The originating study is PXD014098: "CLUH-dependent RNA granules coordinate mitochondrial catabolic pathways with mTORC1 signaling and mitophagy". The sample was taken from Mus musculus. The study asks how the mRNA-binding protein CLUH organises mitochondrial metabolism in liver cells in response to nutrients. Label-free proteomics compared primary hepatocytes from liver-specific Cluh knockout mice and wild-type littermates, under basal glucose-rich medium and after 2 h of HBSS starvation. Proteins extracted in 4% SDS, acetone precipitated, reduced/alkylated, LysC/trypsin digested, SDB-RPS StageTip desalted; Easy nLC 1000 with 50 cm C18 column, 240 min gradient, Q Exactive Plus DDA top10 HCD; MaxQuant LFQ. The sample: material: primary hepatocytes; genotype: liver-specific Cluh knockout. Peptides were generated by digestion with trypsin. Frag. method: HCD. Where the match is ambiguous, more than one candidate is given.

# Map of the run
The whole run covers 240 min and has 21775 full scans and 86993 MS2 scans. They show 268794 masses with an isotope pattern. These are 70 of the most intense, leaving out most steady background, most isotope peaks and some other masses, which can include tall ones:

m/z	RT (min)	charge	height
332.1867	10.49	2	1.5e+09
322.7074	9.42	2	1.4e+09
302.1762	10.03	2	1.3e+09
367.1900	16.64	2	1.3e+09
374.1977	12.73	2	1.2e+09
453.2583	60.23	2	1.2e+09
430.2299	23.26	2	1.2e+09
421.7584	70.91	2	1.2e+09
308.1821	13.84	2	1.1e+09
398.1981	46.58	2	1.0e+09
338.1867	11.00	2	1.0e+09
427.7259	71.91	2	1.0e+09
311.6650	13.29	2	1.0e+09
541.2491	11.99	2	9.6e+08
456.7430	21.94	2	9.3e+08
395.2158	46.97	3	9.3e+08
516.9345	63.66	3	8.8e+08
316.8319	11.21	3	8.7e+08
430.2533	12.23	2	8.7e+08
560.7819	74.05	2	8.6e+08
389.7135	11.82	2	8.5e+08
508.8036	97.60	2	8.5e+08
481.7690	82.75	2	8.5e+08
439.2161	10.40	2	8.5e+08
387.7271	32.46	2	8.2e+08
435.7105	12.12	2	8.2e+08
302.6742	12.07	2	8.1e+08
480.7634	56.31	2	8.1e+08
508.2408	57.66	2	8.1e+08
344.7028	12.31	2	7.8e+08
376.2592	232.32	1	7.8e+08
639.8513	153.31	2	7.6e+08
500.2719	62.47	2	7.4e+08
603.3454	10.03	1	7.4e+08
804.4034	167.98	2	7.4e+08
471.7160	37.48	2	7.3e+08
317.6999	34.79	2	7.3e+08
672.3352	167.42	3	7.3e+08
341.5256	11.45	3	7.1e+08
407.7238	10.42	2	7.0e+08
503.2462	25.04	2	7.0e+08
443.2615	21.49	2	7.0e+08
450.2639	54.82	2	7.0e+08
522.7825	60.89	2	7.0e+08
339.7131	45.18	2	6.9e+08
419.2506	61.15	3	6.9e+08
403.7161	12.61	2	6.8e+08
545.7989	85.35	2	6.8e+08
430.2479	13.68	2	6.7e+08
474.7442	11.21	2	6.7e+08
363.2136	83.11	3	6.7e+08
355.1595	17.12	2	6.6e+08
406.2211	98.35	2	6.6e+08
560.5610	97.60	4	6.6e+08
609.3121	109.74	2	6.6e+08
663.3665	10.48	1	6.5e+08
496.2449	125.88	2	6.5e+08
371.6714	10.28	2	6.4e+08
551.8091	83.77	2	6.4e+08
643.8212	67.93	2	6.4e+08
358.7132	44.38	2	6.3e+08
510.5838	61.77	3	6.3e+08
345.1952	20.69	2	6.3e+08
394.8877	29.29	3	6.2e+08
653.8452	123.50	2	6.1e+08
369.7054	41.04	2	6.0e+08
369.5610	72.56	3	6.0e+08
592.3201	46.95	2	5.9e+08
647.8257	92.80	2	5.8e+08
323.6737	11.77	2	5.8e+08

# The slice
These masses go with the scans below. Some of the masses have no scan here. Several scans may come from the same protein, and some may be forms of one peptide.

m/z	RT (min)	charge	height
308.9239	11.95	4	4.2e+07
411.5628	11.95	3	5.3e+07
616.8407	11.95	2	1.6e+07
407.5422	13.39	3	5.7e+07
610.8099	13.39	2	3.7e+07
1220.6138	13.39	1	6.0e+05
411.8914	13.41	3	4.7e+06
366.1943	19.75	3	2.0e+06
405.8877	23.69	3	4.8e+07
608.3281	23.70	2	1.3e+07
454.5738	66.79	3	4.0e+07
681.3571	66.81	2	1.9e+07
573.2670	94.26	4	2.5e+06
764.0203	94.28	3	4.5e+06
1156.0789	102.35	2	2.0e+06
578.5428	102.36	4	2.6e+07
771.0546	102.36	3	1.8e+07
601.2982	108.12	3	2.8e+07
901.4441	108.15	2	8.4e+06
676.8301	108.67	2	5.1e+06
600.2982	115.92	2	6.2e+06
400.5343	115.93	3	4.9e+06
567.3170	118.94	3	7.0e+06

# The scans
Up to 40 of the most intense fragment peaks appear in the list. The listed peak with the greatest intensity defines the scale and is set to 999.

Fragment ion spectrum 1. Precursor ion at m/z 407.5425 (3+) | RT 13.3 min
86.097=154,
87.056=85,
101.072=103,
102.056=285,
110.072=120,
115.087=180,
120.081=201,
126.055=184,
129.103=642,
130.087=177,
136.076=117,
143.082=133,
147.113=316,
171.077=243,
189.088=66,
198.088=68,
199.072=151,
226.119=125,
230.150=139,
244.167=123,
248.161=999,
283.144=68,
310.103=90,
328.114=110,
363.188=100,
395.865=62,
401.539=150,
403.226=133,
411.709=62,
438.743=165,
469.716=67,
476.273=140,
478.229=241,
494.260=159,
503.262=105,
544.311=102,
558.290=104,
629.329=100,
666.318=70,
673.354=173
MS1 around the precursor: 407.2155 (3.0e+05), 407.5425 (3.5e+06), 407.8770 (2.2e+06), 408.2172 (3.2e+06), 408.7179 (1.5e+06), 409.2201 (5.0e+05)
Annotated peaks:
147.113  y1 +K
248.161  y2 +T
363.188  y3 +D
476.273  y4 +L
403.226  y7++ +SNK
438.743  y8++ +A
503.262  y9++ +E
129.103  y1-H2O
130.087  y1-NH3
230.150  y2-H2O
494.260  y9-H2O++
198.088  b2-H2O
199.072  b2-NH3
328.114  b3-NH3
478.229  b9-H2O++
101.072  a1
401.539  p-H2O+++
86.097  imm(L/I)
87.056  imm(N)
102.056  imm(E)
Suggested sequence: QSEASNKLDTK
Confidence: firm, 99%
From: Nucleotide sugar transporter SLC35D1 (Slc35d1, A2AKQ0)

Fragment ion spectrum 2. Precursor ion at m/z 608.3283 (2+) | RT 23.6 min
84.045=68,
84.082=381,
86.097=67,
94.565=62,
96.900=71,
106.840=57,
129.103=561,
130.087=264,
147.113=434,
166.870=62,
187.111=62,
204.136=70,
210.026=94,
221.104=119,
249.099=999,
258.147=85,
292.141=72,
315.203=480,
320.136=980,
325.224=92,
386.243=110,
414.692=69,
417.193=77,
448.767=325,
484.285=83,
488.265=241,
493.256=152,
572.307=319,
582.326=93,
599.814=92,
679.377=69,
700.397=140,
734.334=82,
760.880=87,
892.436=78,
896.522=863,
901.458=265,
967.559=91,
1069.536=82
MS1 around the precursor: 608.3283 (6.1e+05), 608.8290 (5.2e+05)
Annotated peaks:
147.113  y1 +K
315.203  y3 +PA
386.243  y4 +A
572.307  y6 +GE
700.397  y7 +K
896.522  y9 +PV
448.767  y9++
967.559  y10 +A
484.285  y10++
249.099  b2 +(-17.03)-QH
320.136  b3 +A
417.193  b4 +P
901.458  b9
1069.536  b11 +PA
129.103  y1-H2O
130.087  y1-NH3
84.045  a1
221.104  a2
292.141  a3
599.814  p-NH3++
325.224  int PVK
582.326  int PVKGEA
84.082  imm(K-NH3)
Suggested sequence: (-17.03)-QHAPVKGEAPAK
Confidence: firm, 99%
From: Nucleotide sugar transporter SLC35D1 (Slc35d1, A2AKQ0)

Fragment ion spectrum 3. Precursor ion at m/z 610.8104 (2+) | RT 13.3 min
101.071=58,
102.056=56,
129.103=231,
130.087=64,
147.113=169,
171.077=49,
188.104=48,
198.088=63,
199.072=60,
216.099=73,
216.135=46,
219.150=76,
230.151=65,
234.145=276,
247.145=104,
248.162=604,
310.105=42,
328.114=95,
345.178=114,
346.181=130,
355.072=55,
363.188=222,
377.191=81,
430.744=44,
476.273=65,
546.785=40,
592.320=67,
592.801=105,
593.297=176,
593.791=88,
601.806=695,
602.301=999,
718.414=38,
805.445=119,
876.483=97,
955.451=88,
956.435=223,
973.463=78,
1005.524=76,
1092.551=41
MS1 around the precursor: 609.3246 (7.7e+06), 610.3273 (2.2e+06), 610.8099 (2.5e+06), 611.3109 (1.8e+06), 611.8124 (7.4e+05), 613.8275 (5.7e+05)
The same neutral mass as scan 1, in a different charge state and at about the same time. Recurring here: scan 1's y1, y2, y3 and y4.
Annotated peaks:
147.113  y1 +K
248.162  y2 +T
363.188  y3 +D
476.273  y4 +L
718.414  y6 +NK
805.445  y7 +S
876.483  y8 +A
1005.524  y9 +E
1092.551  y10 +S
546.785  y10++
216.099  b2 +QS
973.463  b9
129.103  y1-H2O
130.087  y1-NH3
230.151  y2-H2O
345.178  y3-H2O
198.088  b2-H2O
199.072  b2-NH3
328.114  b3-NH3
955.451  b9-H2O
956.435  b9-NH3
101.071  a1
188.104  a2
601.806  p-H2O++
602.301  p-NH3++
102.056  imm(E)
Suggested sequence: QSEASNKLDTK
Confidence: firm, 99%
From: Nucleotide sugar transporter SLC35D1 (Slc35d1, A2AKQ0)

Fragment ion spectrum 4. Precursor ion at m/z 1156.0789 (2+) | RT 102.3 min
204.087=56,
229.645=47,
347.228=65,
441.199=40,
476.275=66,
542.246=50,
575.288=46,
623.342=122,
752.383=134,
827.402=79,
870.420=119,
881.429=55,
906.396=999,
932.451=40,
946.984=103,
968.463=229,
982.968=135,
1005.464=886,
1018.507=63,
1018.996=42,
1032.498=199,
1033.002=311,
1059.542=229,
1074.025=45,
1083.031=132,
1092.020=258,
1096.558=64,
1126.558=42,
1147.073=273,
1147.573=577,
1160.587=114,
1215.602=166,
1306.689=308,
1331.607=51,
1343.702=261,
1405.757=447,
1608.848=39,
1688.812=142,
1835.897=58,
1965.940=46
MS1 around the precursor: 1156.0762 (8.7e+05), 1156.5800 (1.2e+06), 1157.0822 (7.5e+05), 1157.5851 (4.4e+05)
Annotated peaks:
347.228  y3 +VTK
476.275  y4 +E
623.342  y5 +F
752.383  y6 +E
881.429  y7 +E
968.463  y8 +S
1096.558  y9 +K
1306.689  y11 +PL
1405.757  y12 +V
946.984  y16++
575.288  b5
906.396  b8 +ESD
1005.464  b9 +V
1215.602  b11 +PL
1343.702  b12 +K
1688.812  b15 +SEE
1835.897  b16 +F
982.968  b17++ +E
1032.498  b18++ +V
1083.031  b19++ +T
1074.025  b19-H2O++
1147.073  p-H2O++
1147.573  p-NH3++
1033.002  b18++ M+1
Suggested sequence: AAFERESDVPLKSEEFEVTK
Confidence: firm, 99%
From: Myeloid-derived growth factor (Mydgf, Q9CPT4)

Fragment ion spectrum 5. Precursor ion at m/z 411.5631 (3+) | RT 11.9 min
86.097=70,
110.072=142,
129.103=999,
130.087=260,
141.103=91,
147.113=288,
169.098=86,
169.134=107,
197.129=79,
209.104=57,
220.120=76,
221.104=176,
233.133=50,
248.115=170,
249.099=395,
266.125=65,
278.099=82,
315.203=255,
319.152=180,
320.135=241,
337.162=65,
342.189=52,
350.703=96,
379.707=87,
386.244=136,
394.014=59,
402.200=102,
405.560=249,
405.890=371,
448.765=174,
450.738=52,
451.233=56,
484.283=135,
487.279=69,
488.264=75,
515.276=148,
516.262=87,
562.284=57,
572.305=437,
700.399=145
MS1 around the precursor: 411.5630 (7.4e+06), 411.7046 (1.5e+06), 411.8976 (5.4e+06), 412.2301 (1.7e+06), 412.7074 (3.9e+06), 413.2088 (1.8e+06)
Against scan 2, this peptide measures about 17.03 Da heavier. Recurring here: that scan's y1, y3, y4, y6, y7, y9++ and y10++. Moved by the same mass: scan 2's b2 to 266.125, b3 to 337.162.
Annotated peaks:
147.113  y1 +K
315.203  y3 +PA
386.244  y4 +A
572.305  y6 +GE
700.399  y7 +K
350.703  y7++
448.765  y9++ +PV
484.283  y10++ +A
266.125  b2 +QH
337.162  b3 +A
129.103  y1-H2O
130.087  y1-NH3
342.189  y7-NH3++
248.115  b2-H2O
249.099  b2-NH3
319.152  b3-H2O
320.135  b3-NH3
516.262  b5-NH3
450.738  b9-H2O++
451.233  b9-NH3++
405.560  p-H2O+++
405.890  p-NH3+++
141.103  int AP-CO
169.098  int AP
169.134  int PV-CO
197.129  int PV
209.104  int HA
110.072  imm(H)
Suggested sequence: QHAPVKGEAPAK
Confidence: firm, 99%
From: Nucleotide sugar transporter SLC35D1 (Slc35d1, A2AKQ0)

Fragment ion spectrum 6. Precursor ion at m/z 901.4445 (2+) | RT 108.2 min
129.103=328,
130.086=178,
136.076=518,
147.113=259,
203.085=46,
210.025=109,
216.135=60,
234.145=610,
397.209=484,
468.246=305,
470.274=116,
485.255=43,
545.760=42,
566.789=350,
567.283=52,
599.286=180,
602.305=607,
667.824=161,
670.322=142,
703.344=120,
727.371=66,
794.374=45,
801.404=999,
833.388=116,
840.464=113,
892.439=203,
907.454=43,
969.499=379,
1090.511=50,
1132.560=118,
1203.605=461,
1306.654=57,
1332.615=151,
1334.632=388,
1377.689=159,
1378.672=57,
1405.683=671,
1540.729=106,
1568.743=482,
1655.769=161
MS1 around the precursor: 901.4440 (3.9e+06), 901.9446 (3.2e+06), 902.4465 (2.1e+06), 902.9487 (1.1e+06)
Annotated peaks:
147.113  y1 +K
234.145  y2 +S
397.209  y3 +Y
468.246  y4 +A
599.286  y5 +M
670.322  y6 +A
833.388  y7 +Y
1332.615  y12
801.404  y14++ +LR
470.274  b4
727.371  b7 +GAE
840.464  b8 +I
969.499  b9 +E
485.255  b9++
1132.560  b10 +Y
566.789  b10++
1203.605  b11 +A
602.305  b11++
1334.632  b12 +M
667.824  b12++
1405.683  b13 +A
703.344  b13++
1568.743  b14 +Y
1655.769  b15 +S
129.103  y1-H2O
130.086  y1-NH3
216.135  y2-H2O
1306.654  a12
1377.689  a13
892.439  p-H2O++
203.085  int AM
136.076  imm(Y)
Suggested sequence: AELRGAEIEYAMAYSK
Confidence: firm, 99%
From: Myeloid-derived growth factor (Mydgf, Q9CPT4)

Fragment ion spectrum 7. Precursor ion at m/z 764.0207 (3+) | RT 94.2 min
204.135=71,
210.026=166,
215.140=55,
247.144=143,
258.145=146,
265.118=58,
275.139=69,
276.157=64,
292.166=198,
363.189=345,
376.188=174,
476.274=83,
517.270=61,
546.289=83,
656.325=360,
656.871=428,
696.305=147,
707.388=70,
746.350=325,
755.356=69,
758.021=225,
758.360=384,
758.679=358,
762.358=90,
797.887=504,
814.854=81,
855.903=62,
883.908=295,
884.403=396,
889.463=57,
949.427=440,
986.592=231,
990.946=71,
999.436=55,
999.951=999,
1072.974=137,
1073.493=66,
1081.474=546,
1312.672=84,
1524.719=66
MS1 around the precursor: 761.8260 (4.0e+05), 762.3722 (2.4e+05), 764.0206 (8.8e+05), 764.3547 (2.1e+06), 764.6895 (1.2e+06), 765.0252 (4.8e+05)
Annotated peaks:
276.157  y2 +EK
363.189  y3 +S
476.274  y4 +L
517.270  y8++
656.325  y10++ +YD
762.358  y12++ +PD
797.887  y13++ +A
883.908  y15++ +GD
949.427  y16++ +M
999.951  y17++ +T
1081.474  y18++ +Y
292.166  b2 +KY
696.305  b6
814.854  b14++
258.145  y2-H2O
990.946  y17-H2O++
1072.974  y18-NH3++
275.139  b2-NH3
376.188  b3-NH3
999.436  b17-NH3++
758.021  p-H2O+++
265.118  int YT
758.360  p-H2O+++ M+1
884.403  y15++ M+1
Suggested sequence: KYTMGDAPDYDRSQWLSEK
Confidence: firm, 99%
From: Glutathione S-transferase Mu 2 (Gstm2, P15626)

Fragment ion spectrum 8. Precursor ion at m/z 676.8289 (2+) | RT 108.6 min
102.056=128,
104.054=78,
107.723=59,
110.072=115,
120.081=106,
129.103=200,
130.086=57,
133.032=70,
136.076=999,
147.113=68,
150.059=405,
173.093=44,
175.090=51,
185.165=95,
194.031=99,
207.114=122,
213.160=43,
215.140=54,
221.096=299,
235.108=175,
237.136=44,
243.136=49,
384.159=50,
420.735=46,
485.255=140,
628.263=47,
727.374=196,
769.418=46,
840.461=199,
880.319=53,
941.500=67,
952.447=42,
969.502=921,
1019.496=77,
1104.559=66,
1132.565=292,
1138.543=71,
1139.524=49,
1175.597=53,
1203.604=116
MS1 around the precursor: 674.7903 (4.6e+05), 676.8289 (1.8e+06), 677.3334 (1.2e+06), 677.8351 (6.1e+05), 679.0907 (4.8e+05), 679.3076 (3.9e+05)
Against scan 6, the neutral mass is about 449.23 Da lighter. Recurring here: that scan's b7, b8, b9, b9++, b10 and b11. Moved by the same mass: that scan's y5 to 150.059 (y1 here), y6 to 221.096 (y2 here), y7 to 384.159 (y3 here).
Annotated peaks:
150.059  y1 +M
221.096  y2 +A
384.159  y3 +Y
727.374  b7
840.461  b8 +I
420.735  b8++
969.502  b9 +E
485.255  b9++
1132.565  b10 +Y
1203.604  b11 +A
173.093  a2
207.114  int YA-CO
215.140  int EL-CO
235.108  int YA
243.136  int EL
102.056  imm(E)
104.054  imm(M)
136.076  imm(Y)
Suggested sequence: AELRGAEIEYAM
Confidence: fair, 80%
Runners-up: another sequence or form, speculative, 20%
From: Myeloid-derived growth factor (Mydgf, Q9CPT4), if the peptide is right

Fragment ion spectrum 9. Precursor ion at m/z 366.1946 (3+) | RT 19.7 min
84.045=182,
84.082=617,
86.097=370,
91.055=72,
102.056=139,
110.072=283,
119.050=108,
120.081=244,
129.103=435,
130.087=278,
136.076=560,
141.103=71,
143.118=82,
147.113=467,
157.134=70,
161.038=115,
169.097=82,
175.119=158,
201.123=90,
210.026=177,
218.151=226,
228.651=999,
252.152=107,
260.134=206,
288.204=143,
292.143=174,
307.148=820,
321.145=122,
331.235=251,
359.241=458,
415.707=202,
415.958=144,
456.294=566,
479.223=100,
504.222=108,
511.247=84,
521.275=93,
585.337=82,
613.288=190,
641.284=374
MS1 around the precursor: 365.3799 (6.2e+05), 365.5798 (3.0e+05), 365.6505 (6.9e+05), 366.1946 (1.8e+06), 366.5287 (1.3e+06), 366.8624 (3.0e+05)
Annotated peaks:
175.119  y1 +R
288.204  y2 +L
359.241  y3 +A
456.294  y4 +P
228.651  y4++
504.222  b4
641.284  b5 +H
321.145  b5++
613.288  a5
84.045  imm(E-H2O)
86.097  imm(L/I)
102.056  imm(E)
110.072  imm(H)
Suggested sequence: SMREHPALR
Confidence: firm, 99%
From: Catechol O-methyltransferase domain-containing protein 1 (Comtd1, Q8BIG7)

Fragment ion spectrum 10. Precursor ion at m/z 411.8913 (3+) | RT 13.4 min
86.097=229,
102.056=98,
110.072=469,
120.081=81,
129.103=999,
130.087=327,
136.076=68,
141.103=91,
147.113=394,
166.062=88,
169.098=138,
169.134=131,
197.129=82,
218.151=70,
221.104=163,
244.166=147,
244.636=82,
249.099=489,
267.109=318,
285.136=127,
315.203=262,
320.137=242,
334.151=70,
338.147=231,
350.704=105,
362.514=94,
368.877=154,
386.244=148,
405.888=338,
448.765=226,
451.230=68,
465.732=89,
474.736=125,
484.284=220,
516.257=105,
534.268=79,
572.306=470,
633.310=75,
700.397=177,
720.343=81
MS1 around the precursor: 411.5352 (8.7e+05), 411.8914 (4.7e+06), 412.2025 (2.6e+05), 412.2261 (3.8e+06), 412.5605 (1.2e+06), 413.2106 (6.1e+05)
Against scan 5, the neutral mass is about 0.98 Da heavier. Recurring here: scan 5's y1, y3, y4, y6, y7, y7++, y9++ and y10++. Moved by the same mass: scan 5's b2 to 267.109, b3 to 338.147.
Annotated peaks:
147.113  y1 +K
218.151  y2 +A
315.203  y3 +P
386.244  y4 +A
572.306  y6 +GE
700.397  y7 +K
350.704  y7++
448.765  y9++ +PV
484.284  y10++ +A
368.877  y11+++ +H
267.109  b2 +Q(+0.98)H
338.147  b3 +A
534.268  b5 +PV
129.103  y1-H2O
130.087  y1-NH3
249.099  b2-H2O
320.137  b3-H2O
516.257  b5-H2O
451.230  b9-H2O++
102.056  a1
405.888  p-H2O+++
141.103  int AP-CO
169.098  int AP
169.134  int PV-CO
197.129  int PV
110.072  imm(H)
Suggested sequence: Q(+0.98)HAPVKGEAPAK
Confidence: firm, 99%
From: Nucleotide sugar transporter SLC35D1 (Slc35d1, A2AKQ0)

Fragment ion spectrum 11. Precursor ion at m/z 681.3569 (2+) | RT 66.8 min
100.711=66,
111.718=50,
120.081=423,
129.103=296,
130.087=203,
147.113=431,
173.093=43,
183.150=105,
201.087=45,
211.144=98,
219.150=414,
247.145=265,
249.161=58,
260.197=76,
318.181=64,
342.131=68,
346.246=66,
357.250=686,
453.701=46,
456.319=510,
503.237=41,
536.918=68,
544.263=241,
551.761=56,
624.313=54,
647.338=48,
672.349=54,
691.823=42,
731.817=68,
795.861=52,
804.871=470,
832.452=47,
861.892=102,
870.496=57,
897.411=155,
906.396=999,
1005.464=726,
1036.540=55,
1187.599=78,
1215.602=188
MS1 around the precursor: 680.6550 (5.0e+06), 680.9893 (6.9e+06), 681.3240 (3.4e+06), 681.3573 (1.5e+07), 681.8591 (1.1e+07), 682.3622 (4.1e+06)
Relative to scan 4, this peptide measures about 949.44 Da lighter. The peaks in common include that scan's b8, b9 and b11. Moved by the same mass: scan 4's y9 to 147.113 (y1 here), y11 to 357.250 (y3 here), y12 to 456.319 (y4 here).
Annotated peaks:
147.113  y1 +K
260.197  y2 +L
357.250  y3 +P
456.319  y4 +V
906.396  b8
453.701  b8++
1005.464  b9 +V
503.237  b9++
551.761  b10++ +P
1215.602  b11 +L
129.103  y1-H2O
130.087  y1-NH3
1187.599  a11
672.349  p-H2O++
183.150  int PL-CO
211.144  int PL
120.081  imm(F)
Suggested sequence: AAFERESDVPLK
Confidence: good, 90%
From: Myeloid-derived growth factor (Mydgf, Q9CPT4)

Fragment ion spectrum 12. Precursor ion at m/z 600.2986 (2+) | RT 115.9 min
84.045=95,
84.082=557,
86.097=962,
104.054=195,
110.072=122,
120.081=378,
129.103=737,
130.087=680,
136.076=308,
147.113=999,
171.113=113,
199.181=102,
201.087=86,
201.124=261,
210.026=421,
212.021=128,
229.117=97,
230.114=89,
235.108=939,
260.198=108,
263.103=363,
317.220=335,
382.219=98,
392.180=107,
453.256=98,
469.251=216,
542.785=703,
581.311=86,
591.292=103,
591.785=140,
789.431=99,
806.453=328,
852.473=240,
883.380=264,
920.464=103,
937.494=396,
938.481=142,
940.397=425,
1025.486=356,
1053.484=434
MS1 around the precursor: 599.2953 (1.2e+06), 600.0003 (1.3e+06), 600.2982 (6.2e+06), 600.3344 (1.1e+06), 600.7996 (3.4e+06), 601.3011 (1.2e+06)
Annotated peaks:
147.113  y1 +K
260.198  y2 +L
317.220  y3 +G
806.453  y7
937.494  y8 +M
469.251  y8++
542.785  y9++ +F
263.103  b2 +DF
883.380  b7
940.397  b8 +G
1053.484  b9 +L
129.103  y1-H2O
130.087  y1-NH3
789.431  y7-NH3
920.464  y8-NH3
235.108  a2
1025.486  a9
591.292  p-H2O++
591.785  p-NH3++
171.113  int GL
84.045  imm(E-H2O)
84.082  imm(K-NH3)
86.097  imm(L/I)
104.054  imm(M)
120.081  imm(F)
Suggested sequence: DFMGRFEGLK
Confidence: firm, 99%
From: Glutathione S-transferase Mu 2 (Gstm2, P15626)

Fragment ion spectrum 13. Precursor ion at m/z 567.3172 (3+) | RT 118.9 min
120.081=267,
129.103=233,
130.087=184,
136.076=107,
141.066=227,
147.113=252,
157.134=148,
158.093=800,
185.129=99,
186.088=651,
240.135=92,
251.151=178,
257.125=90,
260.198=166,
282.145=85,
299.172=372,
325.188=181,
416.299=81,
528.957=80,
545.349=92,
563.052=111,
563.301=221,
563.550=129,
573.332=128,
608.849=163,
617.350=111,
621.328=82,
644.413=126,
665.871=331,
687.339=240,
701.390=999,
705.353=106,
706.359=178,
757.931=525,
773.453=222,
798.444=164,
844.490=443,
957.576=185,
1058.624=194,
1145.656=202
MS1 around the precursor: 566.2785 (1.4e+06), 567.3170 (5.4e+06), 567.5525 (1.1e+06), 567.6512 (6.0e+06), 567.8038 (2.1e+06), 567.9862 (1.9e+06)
Annotated peaks:
147.113  y1 +K
260.198  y2 +L
416.299  y3 +R
644.413  y5 +VE
773.453  y6 +E
844.490  y7 +A
957.576  y8 +L
1058.624  y9 +T
1145.656  y10 +S
573.332  y10++
608.849  y11++ +A
665.871  y12++ +N
701.390  y13++ +A
757.931  y14++ +I
186.088  b2 +NA
299.172  b3 +I
129.103  y1-H2O
130.087  y1-NH3
282.145  b3-NH3
158.093  a2
157.134  int AI-CO
185.129  int AI
257.125  int ANA
Suggested sequence: NAIANASTLAEVERLK
Confidence: firm, 99%
From: U2 small nuclear ribonucleoprotein A' (Snrpa1, P57784)

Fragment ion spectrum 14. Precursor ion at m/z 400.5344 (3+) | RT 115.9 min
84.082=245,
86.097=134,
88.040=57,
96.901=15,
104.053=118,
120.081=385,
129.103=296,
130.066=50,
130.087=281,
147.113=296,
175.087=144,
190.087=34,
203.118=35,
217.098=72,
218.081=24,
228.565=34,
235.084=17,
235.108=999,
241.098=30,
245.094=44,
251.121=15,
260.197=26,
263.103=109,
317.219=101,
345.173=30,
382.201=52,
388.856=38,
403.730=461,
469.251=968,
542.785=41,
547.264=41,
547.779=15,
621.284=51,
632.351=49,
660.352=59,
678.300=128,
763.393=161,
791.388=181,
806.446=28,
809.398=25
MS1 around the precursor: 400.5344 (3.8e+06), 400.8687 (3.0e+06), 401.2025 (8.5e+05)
Same neutral mass as scan 12, in a different charge state and at about the same time. Recurring here: scan 12's b2, y1, y2, y3, y7, y8++ and y9++.
Annotated peaks:
147.113  y1 +K
260.197  y2 +L
317.219  y3 +G
806.446  y7
403.730  y7++
469.251  y8++ +M
542.785  y9++ +F
263.103  b2 +DF
129.103  y1-H2O
130.087  y1-NH3
245.094  b2-H2O
88.040  a1
235.108  a2
345.173  int MGR
84.082  imm(K-NH3)
86.097  imm(L/I)
104.053  imm(M)
120.081  imm(F)
Suggested sequence: DFMGRFEGLK
Confidence: firm, 99%
From: Glutathione S-transferase Mu 2 (Gstm2, P15626)

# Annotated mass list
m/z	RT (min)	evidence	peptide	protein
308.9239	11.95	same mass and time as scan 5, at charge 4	QHAPVKGEAPAK	Slc35d1
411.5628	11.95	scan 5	QHAPVKGEAPAK	Slc35d1
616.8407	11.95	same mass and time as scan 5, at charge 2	QHAPVKGEAPAK	Slc35d1
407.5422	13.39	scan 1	QSEASNKLDTK	Slc35d1
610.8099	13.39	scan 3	QSEASNKLDTK	Slc35d1
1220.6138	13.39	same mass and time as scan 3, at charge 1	QSEASNKLDTK	Slc35d1
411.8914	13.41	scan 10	Q(+0.98)HAPVKGEAPAK	Slc35d1
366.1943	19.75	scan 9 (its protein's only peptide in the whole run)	SMREHPALR	Comtd1 (rests on one peptide)
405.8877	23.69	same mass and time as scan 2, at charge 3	(-17.03)-QHAPVKGEAPAK	Slc35d1
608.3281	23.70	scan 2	(-17.03)-QHAPVKGEAPAK	Slc35d1
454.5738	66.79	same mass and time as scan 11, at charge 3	AAFERESDVPLK	Mydgf
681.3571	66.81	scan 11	AAFERESDVPLK	Mydgf
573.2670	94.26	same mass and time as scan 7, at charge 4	KYTMGDAPDYDRSQWLSEK	Gstm2
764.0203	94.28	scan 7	KYTMGDAPDYDRSQWLSEK	Gstm2
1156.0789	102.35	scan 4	AAFERESDVPLKSEEFEVTK	Mydgf
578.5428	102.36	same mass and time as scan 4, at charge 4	AAFERESDVPLKSEEFEVTK	Mydgf
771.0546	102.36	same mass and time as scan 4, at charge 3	AAFERESDVPLKSEEFEVTK	Mydgf
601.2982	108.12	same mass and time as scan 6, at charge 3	AELRGAEIEYAMAYSK	Mydgf
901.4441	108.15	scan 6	AELRGAEIEYAMAYSK	Mydgf
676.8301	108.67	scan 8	AELRGAEIEYAM (uncertain)	Mydgf, if the peptide is right
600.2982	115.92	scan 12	DFMGRFEGLK	Gstm2
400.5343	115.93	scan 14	DFMGRFEGLK	Gstm2
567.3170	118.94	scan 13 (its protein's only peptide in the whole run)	NAIANASTLAEVERLK	Snrpa1 (rests on one peptide)

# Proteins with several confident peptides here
- Scans 1, 2, 3, 5 and 10: 2 peptides of Nucleotide sugar transporter SLC35D1 (Slc35d1, A2AKQ0). These scans cover residues 8-19 and 340-350 of its 355 residues.
- Scans 4, 6 and 11: 3 peptides of Myeloid-derived growth factor (Mydgf, Q9CPT4). These scans cover residues 103-138 of its 166 residues. Scan 8 may belong here too.
- Scans 7, 12 and 14: 2 peptides of Glutathione S-transferase Mu 2 (Gstm2, P15626). These scans cover residues 32-50 and 183-192 of its 218 residues.